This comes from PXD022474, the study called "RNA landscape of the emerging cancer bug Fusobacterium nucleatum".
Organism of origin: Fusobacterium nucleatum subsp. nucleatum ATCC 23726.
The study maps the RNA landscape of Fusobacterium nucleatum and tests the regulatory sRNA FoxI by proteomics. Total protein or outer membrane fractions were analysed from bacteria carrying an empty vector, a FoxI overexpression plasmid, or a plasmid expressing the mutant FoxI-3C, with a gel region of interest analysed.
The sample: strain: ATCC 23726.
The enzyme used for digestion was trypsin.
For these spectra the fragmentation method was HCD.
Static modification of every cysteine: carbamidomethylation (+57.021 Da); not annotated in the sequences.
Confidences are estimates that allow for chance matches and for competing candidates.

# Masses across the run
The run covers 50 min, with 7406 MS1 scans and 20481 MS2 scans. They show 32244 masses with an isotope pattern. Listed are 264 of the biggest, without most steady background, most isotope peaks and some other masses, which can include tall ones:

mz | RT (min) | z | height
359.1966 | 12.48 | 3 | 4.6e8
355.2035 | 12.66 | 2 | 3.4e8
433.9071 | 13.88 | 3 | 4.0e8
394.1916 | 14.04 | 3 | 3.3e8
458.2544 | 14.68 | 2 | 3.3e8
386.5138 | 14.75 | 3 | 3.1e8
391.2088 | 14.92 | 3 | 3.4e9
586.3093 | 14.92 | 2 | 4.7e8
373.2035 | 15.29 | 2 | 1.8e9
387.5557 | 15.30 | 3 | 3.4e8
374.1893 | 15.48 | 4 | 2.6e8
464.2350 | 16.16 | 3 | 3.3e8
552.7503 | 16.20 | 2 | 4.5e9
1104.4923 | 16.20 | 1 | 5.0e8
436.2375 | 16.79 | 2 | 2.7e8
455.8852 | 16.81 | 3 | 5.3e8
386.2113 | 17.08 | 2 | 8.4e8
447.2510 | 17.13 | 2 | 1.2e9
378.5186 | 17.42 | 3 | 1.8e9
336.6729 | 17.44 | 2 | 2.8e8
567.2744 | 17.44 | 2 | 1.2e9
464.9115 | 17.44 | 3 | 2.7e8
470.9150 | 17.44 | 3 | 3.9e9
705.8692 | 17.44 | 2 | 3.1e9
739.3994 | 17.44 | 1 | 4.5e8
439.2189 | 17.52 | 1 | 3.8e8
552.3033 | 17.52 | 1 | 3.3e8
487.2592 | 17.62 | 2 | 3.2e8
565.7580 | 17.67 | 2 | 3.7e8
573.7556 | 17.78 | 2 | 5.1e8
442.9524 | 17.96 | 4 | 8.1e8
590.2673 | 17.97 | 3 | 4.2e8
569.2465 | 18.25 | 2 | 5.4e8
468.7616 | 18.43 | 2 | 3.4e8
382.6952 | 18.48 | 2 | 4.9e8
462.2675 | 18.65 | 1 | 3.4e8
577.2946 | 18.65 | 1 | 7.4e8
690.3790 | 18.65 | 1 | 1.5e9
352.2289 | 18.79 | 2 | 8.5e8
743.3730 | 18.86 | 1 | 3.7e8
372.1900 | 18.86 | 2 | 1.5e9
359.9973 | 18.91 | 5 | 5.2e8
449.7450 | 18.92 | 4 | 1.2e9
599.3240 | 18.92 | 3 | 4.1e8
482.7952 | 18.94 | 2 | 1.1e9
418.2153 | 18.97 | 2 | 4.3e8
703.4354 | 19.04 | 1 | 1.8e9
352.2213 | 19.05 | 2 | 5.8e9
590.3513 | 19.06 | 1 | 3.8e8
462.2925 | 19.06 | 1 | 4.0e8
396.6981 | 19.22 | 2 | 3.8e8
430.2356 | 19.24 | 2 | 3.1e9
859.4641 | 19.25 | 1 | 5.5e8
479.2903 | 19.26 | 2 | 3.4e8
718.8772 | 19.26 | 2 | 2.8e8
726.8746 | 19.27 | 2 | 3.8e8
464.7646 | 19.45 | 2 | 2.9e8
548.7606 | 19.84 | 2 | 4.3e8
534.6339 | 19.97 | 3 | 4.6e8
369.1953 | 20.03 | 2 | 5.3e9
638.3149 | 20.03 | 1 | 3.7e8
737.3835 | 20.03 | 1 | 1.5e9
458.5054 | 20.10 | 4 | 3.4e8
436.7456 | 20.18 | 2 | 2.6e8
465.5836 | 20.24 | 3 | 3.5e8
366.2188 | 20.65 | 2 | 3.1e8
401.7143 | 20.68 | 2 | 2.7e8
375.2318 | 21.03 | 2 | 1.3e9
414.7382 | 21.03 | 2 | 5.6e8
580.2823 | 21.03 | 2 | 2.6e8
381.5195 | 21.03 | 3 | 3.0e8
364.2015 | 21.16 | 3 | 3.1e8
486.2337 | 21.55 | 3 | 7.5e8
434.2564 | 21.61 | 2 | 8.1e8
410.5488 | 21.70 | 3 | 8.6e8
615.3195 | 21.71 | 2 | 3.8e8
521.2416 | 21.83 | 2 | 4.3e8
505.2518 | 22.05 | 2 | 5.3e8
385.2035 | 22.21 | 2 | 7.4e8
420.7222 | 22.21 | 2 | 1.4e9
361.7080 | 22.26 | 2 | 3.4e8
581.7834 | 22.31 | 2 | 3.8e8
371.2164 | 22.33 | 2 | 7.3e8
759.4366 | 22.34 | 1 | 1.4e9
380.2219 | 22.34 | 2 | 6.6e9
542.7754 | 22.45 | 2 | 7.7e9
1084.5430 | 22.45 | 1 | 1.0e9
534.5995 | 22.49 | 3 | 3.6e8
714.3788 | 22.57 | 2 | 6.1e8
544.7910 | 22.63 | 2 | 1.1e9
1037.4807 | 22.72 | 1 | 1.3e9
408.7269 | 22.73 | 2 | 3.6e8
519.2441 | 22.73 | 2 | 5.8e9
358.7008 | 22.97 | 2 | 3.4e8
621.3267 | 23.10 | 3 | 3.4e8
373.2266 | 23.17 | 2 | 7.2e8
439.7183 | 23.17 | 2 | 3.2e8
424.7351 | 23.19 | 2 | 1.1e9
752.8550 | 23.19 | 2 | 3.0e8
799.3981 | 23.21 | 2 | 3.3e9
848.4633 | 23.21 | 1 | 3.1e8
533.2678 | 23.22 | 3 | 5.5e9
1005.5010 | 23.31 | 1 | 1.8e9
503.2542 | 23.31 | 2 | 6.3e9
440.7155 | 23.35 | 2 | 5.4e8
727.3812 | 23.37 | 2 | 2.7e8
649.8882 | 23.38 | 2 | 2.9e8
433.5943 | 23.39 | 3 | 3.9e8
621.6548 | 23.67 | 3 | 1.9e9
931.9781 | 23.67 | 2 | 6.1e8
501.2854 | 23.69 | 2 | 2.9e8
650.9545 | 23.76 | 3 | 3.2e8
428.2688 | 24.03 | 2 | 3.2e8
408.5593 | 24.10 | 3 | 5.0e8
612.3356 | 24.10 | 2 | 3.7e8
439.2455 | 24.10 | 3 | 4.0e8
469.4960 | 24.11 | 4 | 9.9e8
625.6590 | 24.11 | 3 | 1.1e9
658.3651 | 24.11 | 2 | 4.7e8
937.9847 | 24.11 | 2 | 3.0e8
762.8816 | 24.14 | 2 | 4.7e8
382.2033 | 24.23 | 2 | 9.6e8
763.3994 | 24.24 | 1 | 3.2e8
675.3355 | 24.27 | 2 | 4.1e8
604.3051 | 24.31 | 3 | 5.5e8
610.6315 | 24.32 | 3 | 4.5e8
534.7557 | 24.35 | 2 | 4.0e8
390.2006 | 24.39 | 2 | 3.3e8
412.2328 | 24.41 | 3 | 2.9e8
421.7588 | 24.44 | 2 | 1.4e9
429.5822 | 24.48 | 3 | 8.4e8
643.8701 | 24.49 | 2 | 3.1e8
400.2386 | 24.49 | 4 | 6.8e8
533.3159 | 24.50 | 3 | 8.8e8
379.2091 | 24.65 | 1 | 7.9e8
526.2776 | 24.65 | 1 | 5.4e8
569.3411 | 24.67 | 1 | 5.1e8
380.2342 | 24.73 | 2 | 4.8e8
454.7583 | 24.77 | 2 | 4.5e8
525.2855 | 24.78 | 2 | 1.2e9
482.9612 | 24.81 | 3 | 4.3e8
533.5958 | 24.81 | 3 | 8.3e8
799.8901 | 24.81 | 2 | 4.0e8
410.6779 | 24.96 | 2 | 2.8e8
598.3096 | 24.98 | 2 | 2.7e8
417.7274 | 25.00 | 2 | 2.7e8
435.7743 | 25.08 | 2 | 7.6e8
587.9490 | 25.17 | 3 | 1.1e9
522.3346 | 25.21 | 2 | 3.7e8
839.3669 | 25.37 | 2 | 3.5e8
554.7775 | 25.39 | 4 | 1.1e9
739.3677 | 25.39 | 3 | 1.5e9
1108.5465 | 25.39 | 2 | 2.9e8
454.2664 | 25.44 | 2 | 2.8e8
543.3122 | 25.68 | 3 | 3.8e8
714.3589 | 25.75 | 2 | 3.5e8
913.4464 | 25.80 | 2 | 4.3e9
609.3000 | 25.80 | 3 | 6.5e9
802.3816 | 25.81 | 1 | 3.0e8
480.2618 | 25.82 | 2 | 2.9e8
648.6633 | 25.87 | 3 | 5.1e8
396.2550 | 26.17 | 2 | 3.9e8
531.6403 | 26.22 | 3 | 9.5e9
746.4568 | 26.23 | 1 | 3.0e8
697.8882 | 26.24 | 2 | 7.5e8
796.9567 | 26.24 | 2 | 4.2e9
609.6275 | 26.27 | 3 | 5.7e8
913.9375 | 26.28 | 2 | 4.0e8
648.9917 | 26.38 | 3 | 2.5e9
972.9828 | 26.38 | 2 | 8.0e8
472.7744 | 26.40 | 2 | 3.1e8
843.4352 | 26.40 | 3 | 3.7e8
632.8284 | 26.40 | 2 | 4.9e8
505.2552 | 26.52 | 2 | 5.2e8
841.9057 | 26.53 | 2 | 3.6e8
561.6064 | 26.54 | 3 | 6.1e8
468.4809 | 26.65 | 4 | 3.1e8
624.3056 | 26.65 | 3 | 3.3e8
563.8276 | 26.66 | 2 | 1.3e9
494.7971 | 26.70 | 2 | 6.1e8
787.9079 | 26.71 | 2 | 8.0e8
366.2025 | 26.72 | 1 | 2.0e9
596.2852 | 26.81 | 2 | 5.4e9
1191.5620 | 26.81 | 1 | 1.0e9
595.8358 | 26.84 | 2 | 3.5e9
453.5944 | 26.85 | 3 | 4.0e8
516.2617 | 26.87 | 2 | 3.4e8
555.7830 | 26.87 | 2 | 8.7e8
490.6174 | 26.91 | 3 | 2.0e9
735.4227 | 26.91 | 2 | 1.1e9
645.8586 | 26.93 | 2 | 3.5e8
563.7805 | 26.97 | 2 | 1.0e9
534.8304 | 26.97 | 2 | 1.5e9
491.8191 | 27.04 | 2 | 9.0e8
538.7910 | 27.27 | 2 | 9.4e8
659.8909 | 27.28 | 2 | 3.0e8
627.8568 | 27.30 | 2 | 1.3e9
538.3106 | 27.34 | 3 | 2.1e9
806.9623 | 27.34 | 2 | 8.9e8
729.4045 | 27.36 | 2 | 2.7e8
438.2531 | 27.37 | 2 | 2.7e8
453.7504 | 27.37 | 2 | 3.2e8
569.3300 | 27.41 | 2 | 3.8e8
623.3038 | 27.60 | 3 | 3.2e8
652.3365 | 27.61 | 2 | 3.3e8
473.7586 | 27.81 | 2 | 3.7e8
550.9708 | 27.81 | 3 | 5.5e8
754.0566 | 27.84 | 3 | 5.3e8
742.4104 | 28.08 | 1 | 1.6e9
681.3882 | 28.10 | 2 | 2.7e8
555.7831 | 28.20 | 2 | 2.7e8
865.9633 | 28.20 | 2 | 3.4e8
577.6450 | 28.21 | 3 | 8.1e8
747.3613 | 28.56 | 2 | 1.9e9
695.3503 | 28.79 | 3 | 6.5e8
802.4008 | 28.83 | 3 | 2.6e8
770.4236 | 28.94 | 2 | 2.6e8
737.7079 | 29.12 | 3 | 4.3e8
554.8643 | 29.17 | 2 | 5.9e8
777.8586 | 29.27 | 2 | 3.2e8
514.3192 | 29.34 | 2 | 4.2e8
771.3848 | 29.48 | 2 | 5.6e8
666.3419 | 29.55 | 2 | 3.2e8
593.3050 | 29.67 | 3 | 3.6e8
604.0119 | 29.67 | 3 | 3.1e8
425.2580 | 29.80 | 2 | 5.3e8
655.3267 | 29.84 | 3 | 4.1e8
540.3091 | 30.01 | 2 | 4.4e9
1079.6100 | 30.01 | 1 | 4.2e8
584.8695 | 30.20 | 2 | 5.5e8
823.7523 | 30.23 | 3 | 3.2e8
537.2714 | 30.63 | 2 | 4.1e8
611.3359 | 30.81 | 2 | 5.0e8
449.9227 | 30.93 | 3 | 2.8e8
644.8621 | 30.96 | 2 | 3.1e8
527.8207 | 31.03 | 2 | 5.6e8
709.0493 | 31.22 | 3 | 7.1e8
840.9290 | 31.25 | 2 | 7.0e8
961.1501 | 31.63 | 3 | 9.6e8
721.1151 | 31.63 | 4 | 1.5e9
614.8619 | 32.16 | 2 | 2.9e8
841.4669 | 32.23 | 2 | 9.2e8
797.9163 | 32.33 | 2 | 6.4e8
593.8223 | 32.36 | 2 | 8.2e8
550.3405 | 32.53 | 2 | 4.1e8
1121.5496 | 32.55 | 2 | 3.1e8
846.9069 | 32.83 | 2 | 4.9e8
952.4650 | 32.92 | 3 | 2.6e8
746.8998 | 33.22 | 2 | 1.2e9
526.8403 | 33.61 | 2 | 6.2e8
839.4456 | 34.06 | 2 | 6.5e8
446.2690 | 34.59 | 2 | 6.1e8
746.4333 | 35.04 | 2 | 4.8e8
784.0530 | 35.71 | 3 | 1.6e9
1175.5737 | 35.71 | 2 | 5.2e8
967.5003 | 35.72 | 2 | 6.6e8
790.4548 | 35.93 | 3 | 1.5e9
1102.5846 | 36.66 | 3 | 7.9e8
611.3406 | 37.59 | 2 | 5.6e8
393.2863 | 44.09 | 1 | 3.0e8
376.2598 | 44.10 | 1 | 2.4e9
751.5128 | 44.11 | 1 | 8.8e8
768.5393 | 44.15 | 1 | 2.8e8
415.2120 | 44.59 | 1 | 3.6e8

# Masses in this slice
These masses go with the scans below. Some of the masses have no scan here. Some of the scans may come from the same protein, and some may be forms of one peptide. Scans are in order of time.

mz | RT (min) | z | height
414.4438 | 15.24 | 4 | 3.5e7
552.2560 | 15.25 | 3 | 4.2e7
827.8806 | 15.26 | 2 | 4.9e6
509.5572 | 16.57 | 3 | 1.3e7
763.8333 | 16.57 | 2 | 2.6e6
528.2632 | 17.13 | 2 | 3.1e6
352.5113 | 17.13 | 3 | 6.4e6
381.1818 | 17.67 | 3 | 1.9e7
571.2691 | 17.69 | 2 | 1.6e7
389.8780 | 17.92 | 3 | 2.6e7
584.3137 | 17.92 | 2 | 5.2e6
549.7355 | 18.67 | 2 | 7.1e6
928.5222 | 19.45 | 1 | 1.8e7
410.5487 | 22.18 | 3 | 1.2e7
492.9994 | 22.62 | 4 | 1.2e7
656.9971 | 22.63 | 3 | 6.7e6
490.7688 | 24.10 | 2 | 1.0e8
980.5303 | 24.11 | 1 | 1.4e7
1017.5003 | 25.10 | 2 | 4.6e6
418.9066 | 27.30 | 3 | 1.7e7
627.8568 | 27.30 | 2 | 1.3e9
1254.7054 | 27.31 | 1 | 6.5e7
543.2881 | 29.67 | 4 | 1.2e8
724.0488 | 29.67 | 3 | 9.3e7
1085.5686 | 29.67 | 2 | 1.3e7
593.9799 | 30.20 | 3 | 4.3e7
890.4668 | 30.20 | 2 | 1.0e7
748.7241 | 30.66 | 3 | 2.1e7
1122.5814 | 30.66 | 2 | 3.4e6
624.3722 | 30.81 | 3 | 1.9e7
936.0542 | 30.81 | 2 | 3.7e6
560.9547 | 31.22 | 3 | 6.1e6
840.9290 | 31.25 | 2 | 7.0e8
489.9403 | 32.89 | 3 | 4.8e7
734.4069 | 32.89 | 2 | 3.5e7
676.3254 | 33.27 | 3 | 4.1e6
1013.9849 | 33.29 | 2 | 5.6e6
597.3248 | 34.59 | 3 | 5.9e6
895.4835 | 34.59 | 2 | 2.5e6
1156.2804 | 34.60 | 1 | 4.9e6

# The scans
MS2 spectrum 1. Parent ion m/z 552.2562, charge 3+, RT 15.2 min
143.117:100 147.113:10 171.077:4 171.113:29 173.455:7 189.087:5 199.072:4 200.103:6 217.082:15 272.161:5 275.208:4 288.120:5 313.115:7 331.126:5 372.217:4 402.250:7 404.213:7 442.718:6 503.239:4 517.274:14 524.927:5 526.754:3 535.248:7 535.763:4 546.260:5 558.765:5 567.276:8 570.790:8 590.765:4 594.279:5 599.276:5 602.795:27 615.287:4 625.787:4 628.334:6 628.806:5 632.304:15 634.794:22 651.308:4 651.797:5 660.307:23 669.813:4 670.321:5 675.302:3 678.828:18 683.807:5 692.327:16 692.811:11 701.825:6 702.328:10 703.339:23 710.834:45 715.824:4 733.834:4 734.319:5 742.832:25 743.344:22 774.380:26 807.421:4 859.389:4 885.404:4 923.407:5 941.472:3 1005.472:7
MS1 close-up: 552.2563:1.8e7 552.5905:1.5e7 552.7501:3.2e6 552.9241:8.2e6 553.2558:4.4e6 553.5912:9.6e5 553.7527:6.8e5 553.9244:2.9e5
Putative IDs:
1) GLTDAQM(ox)DDRM(ox)NKK | very high, 99%
Annotated peaks: 143.117: a2 | 147.113: y1 | 171.113: b2 | 272.161: b3 | 275.208: y2 | 288.120: internal-TDA | 372.217: y6-CH4SO++ | 404.213: y6++ | 535.248: y8++ | 546.260: precursor-H2O+++ | 567.276: y9-CH4SO++ | 590.765: y9-NH3++ | 599.276: y9++ | 602.795: y10-CH4SO++ | 625.787: y10-H2O++ | 634.794: y10++ | 683.807: y11-NH3++ | 710.834: y12-CH4SO++ | 733.834: y12-H2O++ | 734.319: y12-NH3++ | 742.832: y12++ | 807.421: y6
Further peaks fit a co-eluting peptide: DSQAADDQVR (2+, m/z 552.75): 331.126: b3 | 402.250: y3 | 517.274: y4 | 632.304: y5 | 703.339: y6 | 774.380: y7

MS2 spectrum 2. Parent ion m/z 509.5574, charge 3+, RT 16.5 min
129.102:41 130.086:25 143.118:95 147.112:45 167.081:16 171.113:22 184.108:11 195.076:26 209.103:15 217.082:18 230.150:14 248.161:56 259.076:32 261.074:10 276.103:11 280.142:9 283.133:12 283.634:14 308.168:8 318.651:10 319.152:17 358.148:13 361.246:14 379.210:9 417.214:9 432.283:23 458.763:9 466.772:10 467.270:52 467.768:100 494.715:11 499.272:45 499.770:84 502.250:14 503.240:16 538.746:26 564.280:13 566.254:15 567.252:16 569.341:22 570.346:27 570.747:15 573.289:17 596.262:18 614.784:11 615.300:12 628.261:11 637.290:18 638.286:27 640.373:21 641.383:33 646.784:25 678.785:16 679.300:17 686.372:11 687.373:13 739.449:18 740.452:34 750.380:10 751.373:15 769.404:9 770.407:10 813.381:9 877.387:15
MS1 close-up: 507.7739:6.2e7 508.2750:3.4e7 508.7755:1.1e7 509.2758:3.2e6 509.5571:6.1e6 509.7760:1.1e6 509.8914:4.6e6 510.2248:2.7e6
Relative to scan 1, the neutral mass is about 128.10 Da lighter. Shared peaks include that scan's b2 and y1. Moved by the same mass, divided by the ion's charge: scan 1's y10++ to 570.747 (y9++ here), y12++ to 678.785 (y11++ here).
Putative IDs:
1) GLTDAQM(ox)DDRM(ox)NK | high, 90%
Annotated peaks: 129.102: y1-H2O | 130.086: y1-NH3 | 143.118: a2 | 147.112: y1 | 171.113: b2 | 538.746: y9-CH4SO++ | 570.747: y9++ | 596.262: y10-CH4SO++ | 628.261: y10++ | 646.784: y11-CH4SO++ | 678.785: y11++ | 877.387: y7-CH4SO

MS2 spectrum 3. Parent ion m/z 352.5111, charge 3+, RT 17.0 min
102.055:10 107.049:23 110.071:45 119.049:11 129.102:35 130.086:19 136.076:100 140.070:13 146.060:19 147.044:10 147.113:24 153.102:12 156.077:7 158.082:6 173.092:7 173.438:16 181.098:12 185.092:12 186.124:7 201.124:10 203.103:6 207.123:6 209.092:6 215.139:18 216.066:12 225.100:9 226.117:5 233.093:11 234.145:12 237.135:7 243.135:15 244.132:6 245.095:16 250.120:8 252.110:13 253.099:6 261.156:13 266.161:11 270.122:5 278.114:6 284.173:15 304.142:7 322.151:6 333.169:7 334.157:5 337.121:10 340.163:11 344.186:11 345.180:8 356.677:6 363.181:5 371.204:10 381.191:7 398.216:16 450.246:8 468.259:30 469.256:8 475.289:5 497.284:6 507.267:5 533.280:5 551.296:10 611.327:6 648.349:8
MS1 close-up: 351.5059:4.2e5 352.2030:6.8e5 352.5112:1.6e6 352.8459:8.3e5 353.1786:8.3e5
Putative IDs:
1) LETPM(ox)PSHK | very high, 99%
Annotated peaks: 102.055: imm(E) | 110.071: imm(H) | 129.102: y1-H2O | 130.086: y1-NH3 | 147.113: y1 | 215.139: a2 | 226.117: y4-NH3++ | 243.135: b2 | 266.161: y2-H2O | 284.173: y2 | 304.142: internal-PSH-H2O | 322.151: internal-PSH | 344.186: b3 | 356.677: y6++ | 371.204: y3 | 450.246: y4-H2O | 468.259: y4 | 551.296: y5-CH4SO | 648.349: y6-CH4SO

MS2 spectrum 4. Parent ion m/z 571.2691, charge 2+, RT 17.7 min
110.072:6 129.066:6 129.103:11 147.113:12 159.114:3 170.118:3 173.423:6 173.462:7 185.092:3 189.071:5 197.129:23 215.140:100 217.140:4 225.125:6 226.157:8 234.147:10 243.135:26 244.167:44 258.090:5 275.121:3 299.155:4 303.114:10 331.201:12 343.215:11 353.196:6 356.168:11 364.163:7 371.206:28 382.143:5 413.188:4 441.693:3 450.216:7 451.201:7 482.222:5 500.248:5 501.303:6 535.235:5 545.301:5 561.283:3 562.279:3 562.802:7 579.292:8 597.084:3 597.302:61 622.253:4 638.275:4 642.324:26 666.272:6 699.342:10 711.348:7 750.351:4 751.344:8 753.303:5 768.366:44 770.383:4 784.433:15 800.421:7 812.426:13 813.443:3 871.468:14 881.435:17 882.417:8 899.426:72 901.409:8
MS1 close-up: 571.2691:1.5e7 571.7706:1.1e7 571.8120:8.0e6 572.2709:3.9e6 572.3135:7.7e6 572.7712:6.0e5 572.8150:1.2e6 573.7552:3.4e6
Putative IDs:
1) EIMGNPEHSK | very high, 99%
Annotated peaks: 110.072: imm(H) | 129.103: y1-H2O | 147.113: y1 | 189.071: internal-MG | 215.140: a2 | 225.125: b2-H2O | 234.147: y2 | 243.135: b2 | 299.155: y5++ | 303.114: internal-MGN | 353.196: y3-H2O | 356.168: b3-H2O | 364.163: internal-PEH | 371.206: y3 | 413.188: b4-H2O | 441.693: y8-NH3++ | 500.248: y4 | 579.292: y5-H2O | 597.302: y5 | 711.348: y6 | 750.351: y7-H2O | 751.344: y7-NH3 | 768.366: y7

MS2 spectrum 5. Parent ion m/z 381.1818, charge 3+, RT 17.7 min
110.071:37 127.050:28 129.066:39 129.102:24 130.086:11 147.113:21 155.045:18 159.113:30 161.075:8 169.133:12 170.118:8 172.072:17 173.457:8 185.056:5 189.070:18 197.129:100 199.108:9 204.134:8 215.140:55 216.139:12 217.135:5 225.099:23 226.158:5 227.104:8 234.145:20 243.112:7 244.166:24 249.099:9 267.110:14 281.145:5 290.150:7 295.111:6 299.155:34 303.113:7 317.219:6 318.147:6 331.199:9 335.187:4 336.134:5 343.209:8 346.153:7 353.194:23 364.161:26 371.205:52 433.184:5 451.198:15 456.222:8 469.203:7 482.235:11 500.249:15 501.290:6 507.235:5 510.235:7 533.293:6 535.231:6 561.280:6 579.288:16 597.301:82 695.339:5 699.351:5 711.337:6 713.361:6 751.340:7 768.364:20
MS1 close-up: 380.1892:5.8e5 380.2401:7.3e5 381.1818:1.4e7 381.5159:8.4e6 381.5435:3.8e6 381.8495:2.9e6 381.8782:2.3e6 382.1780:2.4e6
The same neutral mass as scan 4, in a different charge state and at about the same time. Shared peaks include that scan's y1, y2, y3, y4, y5, y5++, y6 and y7.
Putative IDs:
1) EIMGNPEHSK | very high, 99%
Annotated peaks: 110.071: imm(H) | 129.102: y1-H2O | 130.086: y1-NH3 | 147.113: y1 | 161.075: internal-MG-CO | 172.072: internal-GN | 189.070: internal-MG | 199.108: internal-PE-CO | 215.140: a2 | 225.099: internal-HS | 227.104: internal-PE | 234.145: y2 | 249.099: internal-EH-H2O | 267.110: internal-EH | 290.150: y5-H2O++ | 299.155: y5++ | 303.113: internal-MGN | 346.153: internal-PEH-H2O | 353.194: y3-H2O | 364.161: internal-PEH | 371.205: y3 | 451.198: internal-PEHS | 482.235: y4-H2O | 500.249: y4 | 579.288: y5-H2O | 597.301: y5 | 711.337: y6 | 751.340: y7-NH3 | 768.364: y7

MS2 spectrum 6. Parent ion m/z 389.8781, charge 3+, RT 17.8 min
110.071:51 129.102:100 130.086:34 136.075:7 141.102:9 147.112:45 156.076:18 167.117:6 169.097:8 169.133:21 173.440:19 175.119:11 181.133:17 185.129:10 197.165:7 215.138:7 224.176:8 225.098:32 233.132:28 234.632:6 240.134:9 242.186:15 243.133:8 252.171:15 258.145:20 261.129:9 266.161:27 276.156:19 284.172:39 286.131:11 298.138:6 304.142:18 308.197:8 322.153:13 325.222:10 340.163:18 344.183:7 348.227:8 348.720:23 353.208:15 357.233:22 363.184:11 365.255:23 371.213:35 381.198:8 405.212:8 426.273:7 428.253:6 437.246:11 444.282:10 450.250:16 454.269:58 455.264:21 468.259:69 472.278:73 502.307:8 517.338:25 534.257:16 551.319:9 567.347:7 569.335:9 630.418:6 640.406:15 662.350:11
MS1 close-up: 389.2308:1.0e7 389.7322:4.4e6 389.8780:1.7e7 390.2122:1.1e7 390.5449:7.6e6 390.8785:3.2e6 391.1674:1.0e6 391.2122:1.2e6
Against scan 3, the neutral mass is about 112.10 Da heavier. Recurring here: scan 3's y1, y2 and y4.
Putative IDs:
1) KLETPMPSHK | very high, 99%
Annotated peaks: 110.071: imm(H) | 129.102: y1-H2O | 130.086: y1-NH3 | 147.112: y1 | 224.176: b2-H2O | 234.632: y4++ | 242.186: b2 | 266.161: y2-H2O | 284.172: y2 | 304.142: internal-PSH-H2O | 322.153: internal-PSH | 340.163: y6-NH3++ | 344.183: internal-LET | 444.282: a4 | 450.250: y4-H2O | 454.269: b4-H2O | 468.259: y4 | 472.278: b4 | 551.319: b5-H2O | 569.335: b5

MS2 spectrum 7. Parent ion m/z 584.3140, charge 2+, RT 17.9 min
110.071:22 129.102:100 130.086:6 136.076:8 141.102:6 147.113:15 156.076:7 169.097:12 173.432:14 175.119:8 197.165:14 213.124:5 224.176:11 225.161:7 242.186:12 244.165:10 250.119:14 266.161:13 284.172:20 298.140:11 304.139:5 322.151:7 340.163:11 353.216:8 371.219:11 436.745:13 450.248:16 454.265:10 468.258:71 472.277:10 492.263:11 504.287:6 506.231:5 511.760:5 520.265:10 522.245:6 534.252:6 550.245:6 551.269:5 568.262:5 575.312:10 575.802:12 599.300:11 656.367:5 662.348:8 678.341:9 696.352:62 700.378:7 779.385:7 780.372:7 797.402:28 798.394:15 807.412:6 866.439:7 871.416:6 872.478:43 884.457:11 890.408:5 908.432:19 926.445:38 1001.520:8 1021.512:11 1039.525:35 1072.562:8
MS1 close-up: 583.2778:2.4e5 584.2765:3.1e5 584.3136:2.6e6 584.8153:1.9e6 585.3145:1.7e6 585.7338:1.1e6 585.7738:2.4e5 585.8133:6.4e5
Same neutral mass as scan 6, in a different charge state and at about the same time. The peaks in common include scan 6's b2, b4, y1, y2 and y4.
Putative IDs:
1) KLETPMPSHK | very high, 99%
Annotated peaks: 110.071: imm(H) | 129.102: y1-H2O | 130.086: y1-NH3 | 147.113: y1 | 224.176: b2-H2O | 225.161: b2-NH3 | 242.186: b2 | 266.161: y2-H2O | 284.172: y2 | 304.139: internal-PSH-H2O | 322.151: internal-PSH | 340.163: y6-NH3++ | 353.216: b3-H2O | 450.248: y4-H2O | 454.265: b4-H2O | 468.258: y4 | 472.277: b4 | 511.760: y9-NH3++ | 520.265: y9++ | 550.245: internal-PMPSH | 575.312: precursor-H2O++ | 575.802: precursor-NH3++ | 599.300: y5 | 678.341: y6-H2O | 696.352: y6 | 700.378: b6 | 779.385: y7-H2O | 780.372: y7-NH3 | 797.402: y7 | 866.439: b8-H2O | 884.457: b8 | 908.432: y8-H2O | 926.445: y8 | 1021.512: b9 | 1039.525: y9

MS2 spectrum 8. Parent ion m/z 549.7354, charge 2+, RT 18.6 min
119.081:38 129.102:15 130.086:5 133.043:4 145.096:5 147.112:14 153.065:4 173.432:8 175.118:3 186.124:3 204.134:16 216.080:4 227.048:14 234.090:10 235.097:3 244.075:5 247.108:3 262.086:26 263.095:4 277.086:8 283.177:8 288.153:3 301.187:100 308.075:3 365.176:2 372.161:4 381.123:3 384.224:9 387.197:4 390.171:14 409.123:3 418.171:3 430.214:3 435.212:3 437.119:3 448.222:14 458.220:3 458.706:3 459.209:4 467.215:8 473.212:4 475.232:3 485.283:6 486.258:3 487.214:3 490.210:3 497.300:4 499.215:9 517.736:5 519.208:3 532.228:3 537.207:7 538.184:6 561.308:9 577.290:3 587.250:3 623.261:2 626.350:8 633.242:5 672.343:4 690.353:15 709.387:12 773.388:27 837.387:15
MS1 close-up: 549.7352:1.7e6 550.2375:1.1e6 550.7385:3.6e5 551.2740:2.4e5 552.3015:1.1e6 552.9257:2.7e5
Putative IDs:
1) TCM(ox)ELM(ox)PGK | very high, 99%
Annotated peaks: 129.102: y1-H2O | 130.086: y1-NH3 | 133.043: imm(C(cam)) | 147.112: y1 | 186.124: y2-H2O | 204.134: y2 | 234.090: a2 | 244.075: b2-H2O | 262.086: b2 | 277.086: internal-M(ox)E | 283.177: y3-H2O | 301.187: y3 | 308.075: internal-CM(ox) | 372.161: internal-M(ox)EL-H2O | 381.123: a3 | 384.224: y4-CH4SO | 390.171: internal-M(ox)EL | 409.123: b3 | 430.214: y4-H2O | 437.119: internal-CM(ox)E | 448.222: y4 | 467.215: y8-CH4SO++ | 490.210: y8-H2O++ | 499.215: y8++ | 517.736: precursor-CH4SO++ | 537.207: internal-M(ox)ELM(ox) | 561.308: y5 | 587.250: b5-CH4SO | 626.350: y6-CH4SO | 633.242: b5-H2O | 672.343: y6-H2O | 690.353: y6 | 773.388: y7-CH4SO | 837.387: y7

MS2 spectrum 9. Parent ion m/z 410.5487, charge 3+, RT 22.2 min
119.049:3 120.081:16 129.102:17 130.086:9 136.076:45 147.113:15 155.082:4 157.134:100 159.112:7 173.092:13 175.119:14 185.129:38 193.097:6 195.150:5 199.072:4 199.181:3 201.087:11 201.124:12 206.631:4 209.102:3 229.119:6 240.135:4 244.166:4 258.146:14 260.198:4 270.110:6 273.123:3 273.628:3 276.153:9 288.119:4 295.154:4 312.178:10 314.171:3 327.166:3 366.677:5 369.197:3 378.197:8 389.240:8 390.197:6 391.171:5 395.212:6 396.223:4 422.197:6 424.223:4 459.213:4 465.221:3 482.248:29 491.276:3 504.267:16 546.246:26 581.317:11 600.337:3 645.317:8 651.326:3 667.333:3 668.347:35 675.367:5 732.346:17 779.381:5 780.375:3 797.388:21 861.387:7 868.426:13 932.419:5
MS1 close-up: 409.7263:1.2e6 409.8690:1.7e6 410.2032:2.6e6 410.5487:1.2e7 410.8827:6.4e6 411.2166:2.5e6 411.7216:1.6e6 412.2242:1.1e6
Putative IDs:
1) AILAESVSM(ox)HR | very high, 99%
Annotated peaks: 157.134: a2 | 175.119: y1 | 185.129: b2 | 270.110: internal-AES-H2O | 273.628: y4++ | 288.119: internal-AES | 295.154: y2-NH3 | 312.178: y2 | 314.171: internal-LAE | 366.677: y6++ | 422.197: y7-H2O++ | 459.213: y3 | 482.248: y4-CH4SO | 546.246: y4 | 581.317: y5-CH4SO | 645.317: y5 | 668.347: y6-CH4SO | 732.346: y6 | 797.388: y7-CH4SO | 861.387: y7 | 868.426: y8-CH4SO | 932.419: y8

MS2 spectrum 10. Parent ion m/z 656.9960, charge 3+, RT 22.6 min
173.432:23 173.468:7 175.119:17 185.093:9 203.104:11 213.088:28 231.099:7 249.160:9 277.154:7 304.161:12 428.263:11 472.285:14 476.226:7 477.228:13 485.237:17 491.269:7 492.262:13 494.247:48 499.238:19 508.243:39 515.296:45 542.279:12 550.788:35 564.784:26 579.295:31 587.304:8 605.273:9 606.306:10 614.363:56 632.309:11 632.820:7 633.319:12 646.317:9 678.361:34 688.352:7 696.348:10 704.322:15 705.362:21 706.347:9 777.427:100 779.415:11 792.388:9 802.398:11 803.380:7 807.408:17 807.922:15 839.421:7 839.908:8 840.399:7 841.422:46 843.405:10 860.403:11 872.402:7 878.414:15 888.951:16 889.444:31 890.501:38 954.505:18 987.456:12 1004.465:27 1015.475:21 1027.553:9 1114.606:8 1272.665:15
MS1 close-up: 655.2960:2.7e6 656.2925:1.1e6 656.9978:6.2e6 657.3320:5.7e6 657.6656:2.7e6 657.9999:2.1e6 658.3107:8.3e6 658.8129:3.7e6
Putative IDs:
1) KYGFHGTSHLYVSGIM(ox)R | very high, 99%
Annotated peaks: 175.119: y1 | 428.263: y4-CH4SO | 492.262: y4 | 499.238: b9-H2O++ | 508.243: b9++ | 515.296: y5-CH4SO | 564.784: b10++ | 579.295: y5 | 614.363: y6-CH4SO | 633.319: b5 | 646.317: b11++ | 678.361: y6 | 777.427: y7-CH4SO | 802.398: y14-NH3++ | 839.421: y15++ | 841.422: y7 | 860.403: b8-H2O | 878.414: b8 | 954.505: y8 | 1015.475: b9 | 1114.606: y10-CH4SO | 1272.665: y12-CH4SO

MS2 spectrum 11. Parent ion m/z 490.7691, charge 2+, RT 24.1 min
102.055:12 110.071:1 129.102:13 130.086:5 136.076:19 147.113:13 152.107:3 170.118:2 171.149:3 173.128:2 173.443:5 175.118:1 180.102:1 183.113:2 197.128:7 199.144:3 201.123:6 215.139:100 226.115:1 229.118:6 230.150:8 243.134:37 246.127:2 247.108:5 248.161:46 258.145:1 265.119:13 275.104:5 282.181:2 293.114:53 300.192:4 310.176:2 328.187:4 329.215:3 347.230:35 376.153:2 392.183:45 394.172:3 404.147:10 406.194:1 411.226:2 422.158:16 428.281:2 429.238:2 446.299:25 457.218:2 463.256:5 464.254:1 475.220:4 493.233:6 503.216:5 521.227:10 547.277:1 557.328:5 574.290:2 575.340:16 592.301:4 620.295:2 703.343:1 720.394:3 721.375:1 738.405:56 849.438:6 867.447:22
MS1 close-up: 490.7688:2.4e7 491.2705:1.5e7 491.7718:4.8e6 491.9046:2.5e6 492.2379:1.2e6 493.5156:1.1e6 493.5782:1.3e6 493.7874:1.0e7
Putative IDs:
1) LEYEVVTK | very high, 99%
Annotated peaks: 102.055: imm(E) | 129.102: y1-H2O | 130.086: y1-NH3 | 136.076: imm(Y) | 147.113: y1 | 171.149: internal-VV-CO | 173.128: internal-VT-CO | 183.113: internal-VT-H2O | 199.144: internal-VV | 201.123: internal-VT | 215.139: a2 | 229.118: internal-EV | 230.150: y2-H2O | 243.134: b2 | 248.161: y2 | 265.119: internal-EY-CO | 275.104: internal-EY-H2O | 282.181: internal-VVT-H2O | 293.114: internal-EY | 300.192: internal-VVT | 310.176: internal-EVV-H2O | 328.187: internal-EVV | 329.215: y3-H2O | 347.230: y3 | 392.183: internal-YEV | 404.147: internal-EYE-H2O | 406.194: b3 | 422.158: internal-EYE | 429.238: internal-EVVT | 446.299: y4 | 521.227: internal-EYEV | 557.328: y5-H2O | 575.340: y5 | 720.394: y6-H2O | 721.375: y6-NH3 | 738.405: y6 | 849.438: y7-H2O | 867.447: y7

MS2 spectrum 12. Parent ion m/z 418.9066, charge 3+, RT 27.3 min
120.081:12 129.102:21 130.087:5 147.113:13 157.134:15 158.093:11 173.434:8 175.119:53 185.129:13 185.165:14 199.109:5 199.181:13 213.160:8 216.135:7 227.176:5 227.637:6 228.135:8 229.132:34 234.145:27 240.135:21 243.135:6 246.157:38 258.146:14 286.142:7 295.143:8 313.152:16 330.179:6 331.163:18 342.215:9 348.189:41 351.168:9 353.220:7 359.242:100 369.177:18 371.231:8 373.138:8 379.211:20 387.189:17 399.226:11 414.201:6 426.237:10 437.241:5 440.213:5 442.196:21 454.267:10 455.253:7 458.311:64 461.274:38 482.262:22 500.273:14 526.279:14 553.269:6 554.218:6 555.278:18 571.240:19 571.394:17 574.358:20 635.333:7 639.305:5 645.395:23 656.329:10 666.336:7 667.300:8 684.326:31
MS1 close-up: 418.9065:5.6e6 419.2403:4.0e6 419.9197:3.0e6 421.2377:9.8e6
Putative IDs:
1) IPTNEELVIAR | very high, 99%
Annotated peaks: 158.093: y1-NH3 | 175.119: y1 | 229.132: y2-NH3 | 246.157: y2 | 295.143: internal-PTN-H2O | 313.152: internal-PTN | 342.215: y3-NH3 | 359.242: y3 | 373.138: internal-NEE | 426.237: b4 | 442.196: internal-PTNE | 458.311: y4 | 555.278: b5 | 571.240: internal-PTNEE | 571.394: y5 | 656.329: a6 | 667.300: b6-NH3 | 684.326: b6

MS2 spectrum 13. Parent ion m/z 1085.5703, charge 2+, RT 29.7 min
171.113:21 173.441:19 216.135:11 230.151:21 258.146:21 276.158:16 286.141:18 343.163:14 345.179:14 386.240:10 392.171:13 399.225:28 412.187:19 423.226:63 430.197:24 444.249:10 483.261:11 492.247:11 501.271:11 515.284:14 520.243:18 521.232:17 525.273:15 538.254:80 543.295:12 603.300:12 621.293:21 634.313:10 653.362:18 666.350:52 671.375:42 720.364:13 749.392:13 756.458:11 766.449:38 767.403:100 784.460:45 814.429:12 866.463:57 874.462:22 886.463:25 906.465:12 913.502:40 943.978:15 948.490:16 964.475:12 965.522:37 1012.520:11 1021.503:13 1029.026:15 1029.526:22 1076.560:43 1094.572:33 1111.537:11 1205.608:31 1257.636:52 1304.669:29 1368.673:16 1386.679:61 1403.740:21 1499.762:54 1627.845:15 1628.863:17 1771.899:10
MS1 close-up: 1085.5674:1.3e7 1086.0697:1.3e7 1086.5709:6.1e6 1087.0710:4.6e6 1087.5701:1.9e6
Putative IDs:
1) IGIDGSKLEYEVVTKDFEK | very high, 99%
Annotated peaks: 171.113: b2 | 216.135: internal-SK | 230.151: internal-TK | 258.146: y2-H2O | 276.158: y2 | 286.141: internal-GID | 343.163: internal-GIDG | 345.179: internal-TKD | 386.240: internal-GSKL | 399.225: b4 | 423.226: y3 | 444.249: internal-VTKD | 492.247: internal-TKDF | 520.243: y4-H2O | 521.232: y4-NH3 | 525.273: b6-H2O | 538.254: y4 | 603.300: b11++ | 653.362: b7-H2O | 666.350: y5 | 671.375: b7 | 749.392: y6-H2O | 756.458: a8 | 766.449: b8-H2O | 767.403: y6 | 784.460: b8 | 814.429: y13++ | 866.463: y7 | 874.462: b16++ | 886.463: y15++ | 913.502: b9 | 943.978: y16++ | 948.490: y8-NH3 | 965.522: y8 | 1012.520: b18++ | 1029.026: y18++ | 1029.526: y18++ M+1 | 1076.560: b10 | 1094.572: y9 | 1205.608: b11 | 1257.636: y10 | 1304.669: b12 | 1368.673: y11-H2O | 1386.679: y11 | 1403.740: b13 | 1499.762: y12 | 1627.845: y13 | 1771.899: y15

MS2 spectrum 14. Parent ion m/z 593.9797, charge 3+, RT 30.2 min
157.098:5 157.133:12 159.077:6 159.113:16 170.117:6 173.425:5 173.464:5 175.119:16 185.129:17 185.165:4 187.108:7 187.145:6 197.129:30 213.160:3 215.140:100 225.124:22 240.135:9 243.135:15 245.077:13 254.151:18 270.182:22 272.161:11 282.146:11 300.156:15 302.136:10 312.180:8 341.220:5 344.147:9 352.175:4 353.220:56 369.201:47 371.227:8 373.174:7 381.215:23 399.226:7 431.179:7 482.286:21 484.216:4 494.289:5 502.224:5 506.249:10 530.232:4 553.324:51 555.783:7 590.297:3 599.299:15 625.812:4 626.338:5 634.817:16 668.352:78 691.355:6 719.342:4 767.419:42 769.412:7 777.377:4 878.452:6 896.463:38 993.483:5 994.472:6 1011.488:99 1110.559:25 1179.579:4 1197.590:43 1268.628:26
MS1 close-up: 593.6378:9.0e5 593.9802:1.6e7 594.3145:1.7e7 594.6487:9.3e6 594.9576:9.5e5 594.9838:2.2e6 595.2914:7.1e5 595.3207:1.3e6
Putative IDs:
1) EIGVIASVDEVDAIGHR | very high, 99%
Annotated peaks: 157.098: internal-GV | 157.133: internal-IA-CO | 159.077: internal-AS | 159.113: internal-SV-CO | 175.119: y1 | 185.129: internal-IA | 185.165: internal-VI-CO | 187.108: internal-SV | 213.160: internal-VI | 215.140: a2 | 225.124: b2-H2O | 243.135: b2 | 245.077: internal-DE | 270.182: internal-IGV | 272.161: a3 | 282.146: b3-H2O | 300.156: b3 | 302.136: internal-SVD | 312.180: y2 | 341.220: internal-GVIA | 344.147: internal-VDE | 352.175: y3-NH3 | 369.201: y3 | 373.174: internal-ASVD | 381.215: b4-H2O | 399.226: b4 | 431.179: internal-SVDE | 482.286: y4 | 506.249: y9++ | 553.324: y5 | 555.783: y10++ | 590.297: y11-H2O++ | 599.299: y11++ | 625.812: y12-H2O++ | 634.817: y12++ | 668.352: y6 | 691.355: y13++ | 767.419: y7 | 769.412: y15++ | 878.452: y8-H2O | 896.463: y8 | 993.483: y9-H2O | 994.472: y9-NH3 | 1011.488: y9 | 1110.559: y10 | 1179.579: y11-H2O | 1197.590: y11 | 1268.628: y12

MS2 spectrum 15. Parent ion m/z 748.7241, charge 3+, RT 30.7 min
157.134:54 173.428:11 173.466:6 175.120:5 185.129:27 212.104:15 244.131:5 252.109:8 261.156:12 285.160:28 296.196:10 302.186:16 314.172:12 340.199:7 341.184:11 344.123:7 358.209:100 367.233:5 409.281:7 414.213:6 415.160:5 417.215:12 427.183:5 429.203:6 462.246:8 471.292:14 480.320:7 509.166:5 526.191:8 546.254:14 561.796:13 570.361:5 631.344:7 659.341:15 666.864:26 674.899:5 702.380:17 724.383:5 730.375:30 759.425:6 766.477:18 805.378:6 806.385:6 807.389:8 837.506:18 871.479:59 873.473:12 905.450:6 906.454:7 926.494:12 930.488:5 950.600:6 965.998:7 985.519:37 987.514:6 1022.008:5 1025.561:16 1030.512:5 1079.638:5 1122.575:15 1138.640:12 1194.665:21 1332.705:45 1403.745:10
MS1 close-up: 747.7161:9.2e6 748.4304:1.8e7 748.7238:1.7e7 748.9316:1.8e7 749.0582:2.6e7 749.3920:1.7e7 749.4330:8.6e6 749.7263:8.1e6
Putative IDs:
1) AIEANNDLAPLHNPANLMGIR | very high, 99%
Annotated peaks: 157.134: a2 | 175.120: y1 | 185.129: b2 | 314.172: b3 | 415.160: internal-ANND | 462.246: internal-PLHN | 561.796: y10++ | 666.864: y12++ | 702.380: y13++ | 871.479: y8 | 873.473: y16++ | 930.488: y17++ | 965.998: y18++ | 985.519: y9 | 1022.008: y19-NH3++ | 1030.512: y19++ | 1122.575: b11 | 1332.705: y12 | 1403.745: y13

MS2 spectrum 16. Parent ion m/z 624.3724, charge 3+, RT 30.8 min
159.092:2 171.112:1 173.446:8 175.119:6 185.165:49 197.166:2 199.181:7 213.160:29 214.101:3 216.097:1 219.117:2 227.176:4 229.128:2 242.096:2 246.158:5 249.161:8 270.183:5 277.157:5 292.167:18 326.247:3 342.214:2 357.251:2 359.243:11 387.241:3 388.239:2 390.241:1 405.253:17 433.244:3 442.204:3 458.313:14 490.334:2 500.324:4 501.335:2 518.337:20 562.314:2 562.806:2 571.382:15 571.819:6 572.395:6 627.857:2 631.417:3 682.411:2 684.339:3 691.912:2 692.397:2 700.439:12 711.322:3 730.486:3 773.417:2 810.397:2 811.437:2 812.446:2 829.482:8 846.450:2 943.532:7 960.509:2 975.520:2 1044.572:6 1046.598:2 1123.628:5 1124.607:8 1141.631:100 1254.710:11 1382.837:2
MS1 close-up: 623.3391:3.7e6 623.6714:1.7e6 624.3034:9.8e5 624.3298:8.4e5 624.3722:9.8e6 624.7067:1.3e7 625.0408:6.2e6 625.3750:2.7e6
Relative to scan 12, the neutral mass is about 616.40 Da heavier. Recurring here: that scan's y1, y2, y3 and y4.
Putative IDs:
1) VLIYKIPTNEELVIAR | very high, 99%
Annotated peaks: 175.119: y1 | 185.165: a2 | 199.181: internal-LI-CO | 213.160: b2 | 216.097: internal-TN | 227.176: internal-LI | 229.128: y2-NH3 | 246.158: y2 | 249.161: internal-IY-CO | 277.157: internal-IY | 292.167: internal-YK | 326.247: b3 | 342.214: y3-NH3 | 359.243: y3 | 390.241: internal-LIY | 405.253: internal-IYK | 458.313: y4 | 518.337: internal-LIYK | 562.314: y10-H2O++ | 562.806: y10-NH3++ | 627.857: y11++ | 691.912: y12++ | 700.439: y6 | 730.486: b6 | 812.446: y7-NH3 | 829.482: y7 | 943.532: y8 | 1044.572: y9 | 1123.628: y10-H2O | 1124.607: y10-NH3 | 1141.631: y10 | 1254.710: y11

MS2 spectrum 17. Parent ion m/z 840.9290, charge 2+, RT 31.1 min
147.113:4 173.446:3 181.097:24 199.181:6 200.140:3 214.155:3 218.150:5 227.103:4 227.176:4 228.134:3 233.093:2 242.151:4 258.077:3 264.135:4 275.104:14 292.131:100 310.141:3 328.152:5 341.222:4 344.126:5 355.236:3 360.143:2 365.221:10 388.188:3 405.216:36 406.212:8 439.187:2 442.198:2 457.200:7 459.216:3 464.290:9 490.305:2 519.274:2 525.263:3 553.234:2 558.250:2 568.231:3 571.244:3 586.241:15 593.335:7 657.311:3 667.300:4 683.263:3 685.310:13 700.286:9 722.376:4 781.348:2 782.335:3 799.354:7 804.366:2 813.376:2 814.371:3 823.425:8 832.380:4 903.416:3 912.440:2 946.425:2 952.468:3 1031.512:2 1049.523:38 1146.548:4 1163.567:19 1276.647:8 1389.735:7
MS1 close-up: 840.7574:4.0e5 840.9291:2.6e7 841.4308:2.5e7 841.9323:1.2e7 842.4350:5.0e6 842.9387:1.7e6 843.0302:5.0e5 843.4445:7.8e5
Putative IDs:
1) YQLINPETEEVFAK | very high, 99%
Annotated peaks: 147.113: y1 | 199.181: internal-LI-CO | 200.140: y2-H2O | 214.155: internal-QL-CO | 218.150: y2 | 227.103: internal-PE | 227.176: internal-LI | 228.134: internal-IN | 242.151: internal-QL | 264.135: a2 | 275.104: b2-NH3 | 292.131: b2 | 310.141: internal-PET-H2O | 328.152: internal-PET | 341.222: internal-LIN | 355.236: internal-QLI | 360.143: internal-ETE | 365.221: y3 | 388.188: b3-NH3 | 405.216: b3 | 442.198: internal-NPET | 464.290: y4 | 525.263: y9++ | 586.241: internal-PETEE | 593.335: y5 | 685.310: internal-PETEEV | 722.376: y6 | 823.425: y7 | 952.468: y8 | 1031.512: y9-H2O | 1049.523: y9 | 1146.548: y10-NH3 | 1163.567: y10 | 1276.647: y11 | 1389.735: y12

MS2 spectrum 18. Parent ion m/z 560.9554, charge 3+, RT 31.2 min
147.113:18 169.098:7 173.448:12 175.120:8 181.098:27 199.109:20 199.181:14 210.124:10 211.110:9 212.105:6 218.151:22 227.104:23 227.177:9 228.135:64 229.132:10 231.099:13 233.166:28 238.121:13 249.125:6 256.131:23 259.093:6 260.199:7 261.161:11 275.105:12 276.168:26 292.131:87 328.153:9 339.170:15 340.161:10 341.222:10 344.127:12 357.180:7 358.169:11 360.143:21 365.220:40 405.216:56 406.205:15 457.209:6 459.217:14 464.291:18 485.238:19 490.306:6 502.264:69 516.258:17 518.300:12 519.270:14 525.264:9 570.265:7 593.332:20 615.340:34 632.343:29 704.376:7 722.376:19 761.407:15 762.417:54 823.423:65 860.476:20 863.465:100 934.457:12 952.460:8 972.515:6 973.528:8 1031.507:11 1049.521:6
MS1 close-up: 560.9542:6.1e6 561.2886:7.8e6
Same neutral mass as scan 17, in a different charge state and at about the same time. Recurring here: that scan's y3, y4, y5, y6, y7, y8, y9 and y9++.
Putative IDs:
1) YQLINPETEEVFAK | very high, 99%
Annotated peaks: 147.113: y1 | 218.151: y2 | 275.105: b2-NH3 | 292.131: b2 | 328.153: internal-PET | 341.222: internal-LIN | 360.143: internal-ETE | 365.220: y3 | 405.216: b3 | 464.291: y4 | 490.306: a4 | 516.258: y9-H2O++ | 518.300: b4 | 525.264: y9++ | 593.332: y5 | 632.343: b5 | 722.376: y6 | 823.423: y7 | 934.457: y8-H2O | 952.460: y8 | 1031.507: y9-H2O | 1049.521: y9

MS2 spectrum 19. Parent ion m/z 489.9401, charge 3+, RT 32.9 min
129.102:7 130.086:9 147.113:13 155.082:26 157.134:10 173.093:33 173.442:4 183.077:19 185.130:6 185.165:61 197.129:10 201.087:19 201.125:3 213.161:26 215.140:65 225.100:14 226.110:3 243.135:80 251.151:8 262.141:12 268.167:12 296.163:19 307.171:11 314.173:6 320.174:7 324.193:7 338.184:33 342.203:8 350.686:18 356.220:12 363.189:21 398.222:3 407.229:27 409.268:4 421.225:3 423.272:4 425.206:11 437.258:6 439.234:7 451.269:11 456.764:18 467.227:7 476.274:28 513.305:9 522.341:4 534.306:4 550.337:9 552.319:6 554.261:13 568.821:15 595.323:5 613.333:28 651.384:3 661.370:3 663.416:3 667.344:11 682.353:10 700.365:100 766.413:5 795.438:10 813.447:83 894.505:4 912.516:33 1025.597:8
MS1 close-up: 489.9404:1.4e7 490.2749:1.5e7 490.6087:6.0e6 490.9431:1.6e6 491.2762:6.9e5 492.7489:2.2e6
Putative IDs:
1) EALELVISHLTDK | very high, 99%
Annotated peaks: 129.102: y1-H2O | 130.086: y1-NH3 | 147.113: y1 | 157.134: internal-AL-CO | 173.093: a2 | 183.077: b2-H2O | 185.130: internal-AL | 185.165: internal-LV-CO | 197.129: internal-LT-H2O | 201.087: b2 | 201.125: internal-IS | 213.161: internal-LV | 215.140: internal-LT | 225.100: internal-SH | 243.135: internal-LE | 251.151: internal-HL | 262.141: y2 | 296.163: b3-H2O | 307.171: y5++ | 314.173: b3 | 320.174: internal-ISH-H2O | 324.193: internal-ELV-H2O | 338.184: internal-ISH | 342.203: internal-ELV | 350.686: y6++ | 356.220: internal-LEL | 363.189: y3 | 398.222: y7-H2O++ | 407.229: y7++ | 425.206: b4-H2O | 439.234: internal-SHLT | 451.269: internal-ISHL | 456.764: y8++ | 467.227: internal-HLTD | 476.274: y4 | 513.305: y9++ | 568.821: y10-H2O++ | 595.323: y5-H2O | 613.333: y5 | 661.370: y12-NH3++ | 682.353: y6-H2O | 700.365: y6 | 795.438: y7-H2O | 813.447: y7 | 894.505: y8-H2O | 912.516: y8 | 1025.597: y9

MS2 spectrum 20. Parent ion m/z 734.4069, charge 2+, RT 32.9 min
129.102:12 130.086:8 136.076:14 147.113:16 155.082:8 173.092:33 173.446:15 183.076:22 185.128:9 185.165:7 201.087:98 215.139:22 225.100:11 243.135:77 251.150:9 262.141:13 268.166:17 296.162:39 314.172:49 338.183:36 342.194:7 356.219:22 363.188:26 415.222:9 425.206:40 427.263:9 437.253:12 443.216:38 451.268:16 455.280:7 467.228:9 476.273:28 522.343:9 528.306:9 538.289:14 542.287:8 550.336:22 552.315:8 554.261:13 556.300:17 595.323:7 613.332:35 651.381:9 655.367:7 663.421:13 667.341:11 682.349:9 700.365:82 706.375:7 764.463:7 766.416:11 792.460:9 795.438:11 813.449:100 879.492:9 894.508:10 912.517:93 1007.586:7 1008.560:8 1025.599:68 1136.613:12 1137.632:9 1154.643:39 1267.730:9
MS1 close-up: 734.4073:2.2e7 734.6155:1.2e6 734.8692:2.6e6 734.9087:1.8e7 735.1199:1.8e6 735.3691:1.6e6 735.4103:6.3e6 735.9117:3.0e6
Same neutral mass as scan 19, at another charge and at about the same time. The peaks in common include that scan's y2, y3, y4, y5, y6, y7, y8 and y9.
Putative IDs:
1) EALELVISHLTDK | very high, 99%
Annotated peaks: 129.102: y1-H2O | 130.086: y1-NH3 | 147.113: y1 | 173.092: a2 | 183.076: b2-H2O | 185.128: internal-AL | 201.087: b2 | 215.139: internal-LT | 225.100: internal-SH | 243.135: internal-LE | 251.150: internal-HL | 262.141: y2 | 296.162: b3-H2O | 314.172: b3 | 338.183: internal-ISH | 356.219: internal-LEL | 363.188: y3 | 415.222: a4 | 425.206: b4-H2O | 437.253: internal-VISH | 443.216: b4 | 451.268: internal-ISHL | 467.228: internal-HLTD | 476.273: y4 | 528.306: a5 | 538.289: b5-H2O | 556.300: b5 | 595.323: y5-H2O | 613.332: y5 | 655.367: b6 | 682.349: y6-H2O | 700.365: y6 | 795.438: y7-H2O | 813.449: y7 | 894.508: y8-H2O | 912.517: y8 | 1007.586: y9-H2O | 1025.599: y9 | 1154.643: y10 | 1267.730: y11

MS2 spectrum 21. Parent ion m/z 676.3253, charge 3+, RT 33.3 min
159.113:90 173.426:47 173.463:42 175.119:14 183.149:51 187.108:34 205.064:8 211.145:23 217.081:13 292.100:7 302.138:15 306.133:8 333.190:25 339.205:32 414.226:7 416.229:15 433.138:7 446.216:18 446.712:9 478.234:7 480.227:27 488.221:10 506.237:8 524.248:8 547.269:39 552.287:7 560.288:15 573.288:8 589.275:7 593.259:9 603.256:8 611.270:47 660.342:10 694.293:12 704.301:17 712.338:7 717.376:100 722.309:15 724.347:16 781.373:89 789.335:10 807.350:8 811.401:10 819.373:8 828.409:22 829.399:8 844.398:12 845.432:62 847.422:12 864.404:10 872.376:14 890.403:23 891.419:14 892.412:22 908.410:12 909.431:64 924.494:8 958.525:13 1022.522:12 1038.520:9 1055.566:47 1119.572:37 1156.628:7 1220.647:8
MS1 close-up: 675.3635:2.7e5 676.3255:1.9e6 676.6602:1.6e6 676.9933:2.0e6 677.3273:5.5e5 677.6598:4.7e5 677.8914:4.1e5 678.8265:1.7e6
Putative IDs:
1) SVDTSM(ox)GLTPLQGLMM(ox)GTR | very high, 98%
Annotated peaks: 159.113: a2 | 175.119: y1 | 183.149: internal-PL-CO | 187.108: b2 | 205.064: internal-M(ox)G | 211.145: internal-PL | 217.081: internal-DT | 292.100: internal-SM(ox)G | 302.138: b3 | 306.133: y5++ | 333.190: y3 | 339.205: internal-PLQ | 416.229: y4-CH4SO | 446.216: y8-H2O++ | 446.712: y8-NH3++ | 480.227: y4 | 547.269: y5-CH4SO | 560.288: y10++ | 593.259: y5-H2O | 611.270: y5 | 717.376: y7-CH4SO | 724.347: y6 | 781.373: y7 | 789.335: b8-H2O | 807.350: b8 | 845.432: y8-CH4SO | 890.403: b9-H2O | 891.419: y8-H2O | 892.412: y8-NH3 | 908.410: b9 | 909.431: y8 | 1022.522: y9 | 1055.566: y10-CH4SO | 1119.572: y10

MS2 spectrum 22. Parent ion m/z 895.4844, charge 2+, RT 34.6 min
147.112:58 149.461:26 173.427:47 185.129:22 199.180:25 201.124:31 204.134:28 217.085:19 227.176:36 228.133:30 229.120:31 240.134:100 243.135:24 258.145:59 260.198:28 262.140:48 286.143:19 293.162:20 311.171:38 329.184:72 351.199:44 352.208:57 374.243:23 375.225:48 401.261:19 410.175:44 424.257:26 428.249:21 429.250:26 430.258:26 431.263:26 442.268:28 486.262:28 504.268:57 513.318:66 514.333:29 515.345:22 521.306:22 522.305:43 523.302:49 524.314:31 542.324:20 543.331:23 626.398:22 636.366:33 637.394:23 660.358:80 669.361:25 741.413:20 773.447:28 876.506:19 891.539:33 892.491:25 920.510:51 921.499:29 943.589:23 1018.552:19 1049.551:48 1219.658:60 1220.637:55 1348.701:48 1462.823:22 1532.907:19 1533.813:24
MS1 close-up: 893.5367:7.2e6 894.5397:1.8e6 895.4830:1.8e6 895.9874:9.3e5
Putative IDs:
1) EKALEGLEFLGVELDK | very high, 99%
Annotated peaks: 147.112: y1 | 240.134: b2-H2O | 258.145: b2 | 262.140: y2 | 286.143: internal-GVE | 311.171: b3-H2O | 329.184: b3 | 375.225: y3 | 424.257: b4-H2O | 442.268: b4 | 486.262: y4-H2O | 504.268: y4 | 660.358: y6 | 741.413: b7 | 773.447: y7 | 920.510: y8 | 1049.551: y9 | 1219.658: y11 | 1348.701: y12

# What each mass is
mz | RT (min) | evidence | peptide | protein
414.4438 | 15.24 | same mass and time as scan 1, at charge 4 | GLTDAQM(ox)DDRM(ox)NKK | ackA
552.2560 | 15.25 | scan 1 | GLTDAQM(ox)DDRM(ox)NKK | ackA
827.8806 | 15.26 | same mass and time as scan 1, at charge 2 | GLTDAQM(ox)DDRM(ox)NKK | ackA
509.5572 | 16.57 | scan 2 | GLTDAQM(ox)DDRM(ox)NK | ackA
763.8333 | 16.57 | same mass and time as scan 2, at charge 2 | GLTDAQM(ox)DDRM(ox)NK | ackA
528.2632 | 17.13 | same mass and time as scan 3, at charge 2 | LETPM(ox)PSHK | ackA
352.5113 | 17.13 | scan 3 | LETPM(ox)PSHK | ackA
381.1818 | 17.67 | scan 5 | EIMGNPEHSK | ackA
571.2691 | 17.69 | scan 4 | EIMGNPEHSK | ackA
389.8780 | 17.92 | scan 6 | KLETPMPSHK | ackA
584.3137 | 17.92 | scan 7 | KLETPMPSHK | ackA
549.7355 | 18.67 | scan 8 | TCM(ox)ELM(ox)PGK | ackA
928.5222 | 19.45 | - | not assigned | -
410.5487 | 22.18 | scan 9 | AILAESVSM(ox)HR | ackA
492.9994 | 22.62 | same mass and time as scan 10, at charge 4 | KYGFHGTSHLYVSGIM(ox)R | ackA
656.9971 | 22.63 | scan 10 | KYGFHGTSHLYVSGIM(ox)R | ackA
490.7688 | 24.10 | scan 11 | LEYEVVTK | a variant or close relative of ackA
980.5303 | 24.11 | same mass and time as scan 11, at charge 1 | LEYEVVTK | a variant or close relative of ackA
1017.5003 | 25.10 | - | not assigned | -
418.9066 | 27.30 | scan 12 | IPTNEELVIAR | ackA
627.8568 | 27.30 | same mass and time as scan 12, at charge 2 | IPTNEELVIAR | ackA
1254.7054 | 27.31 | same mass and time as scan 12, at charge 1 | IPTNEELVIAR | ackA
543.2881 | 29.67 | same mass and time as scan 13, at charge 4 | IGIDGSKLEYEVVTKDFEK | a variant or close relative of ackA
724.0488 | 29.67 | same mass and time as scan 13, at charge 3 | IGIDGSKLEYEVVTKDFEK | a variant or close relative of ackA
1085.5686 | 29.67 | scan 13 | IGIDGSKLEYEVVTKDFEK | a variant or close relative of ackA
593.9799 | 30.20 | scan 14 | EIGVIASVDEVDAIGHR | ackA
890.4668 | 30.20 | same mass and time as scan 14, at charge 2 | EIGVIASVDEVDAIGHR | ackA
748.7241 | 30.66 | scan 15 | AIEANNDLAPLHNPANLMGIR | ackA
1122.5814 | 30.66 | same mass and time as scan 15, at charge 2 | AIEANNDLAPLHNPANLMGIR | ackA
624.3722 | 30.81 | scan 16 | VLIYKIPTNEELVIAR | ackA
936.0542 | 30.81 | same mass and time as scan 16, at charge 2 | VLIYKIPTNEELVIAR | ackA
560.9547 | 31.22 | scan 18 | YQLINPETEEVFAK | ackA
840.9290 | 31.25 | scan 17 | YQLINPETEEVFAK | ackA
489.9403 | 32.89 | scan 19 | EALELVISHLTDK | ackA
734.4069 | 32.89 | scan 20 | EALELVISHLTDK | ackA
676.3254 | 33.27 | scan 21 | SVDTSM(ox)GLTPLQGLMM(ox)GTR | ackA
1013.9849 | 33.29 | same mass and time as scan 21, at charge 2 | SVDTSM(ox)GLTPLQGLMM(ox)GTR | ackA
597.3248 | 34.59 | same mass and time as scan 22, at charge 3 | EKALEGLEFLGVELDK | ackA
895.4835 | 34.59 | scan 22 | EKALEGLEFLGVELDK | ackA
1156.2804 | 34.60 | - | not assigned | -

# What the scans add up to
- Scans 1, 2, 3, 4, 5, 6, 7, 8, 9, 10, 11, 12, 13, 14, 15, 16, 17, 18, 19, 20, 21 and 22: 18 peptides of Acetate kinase (ackA, Q8RED7) or of its close relatives.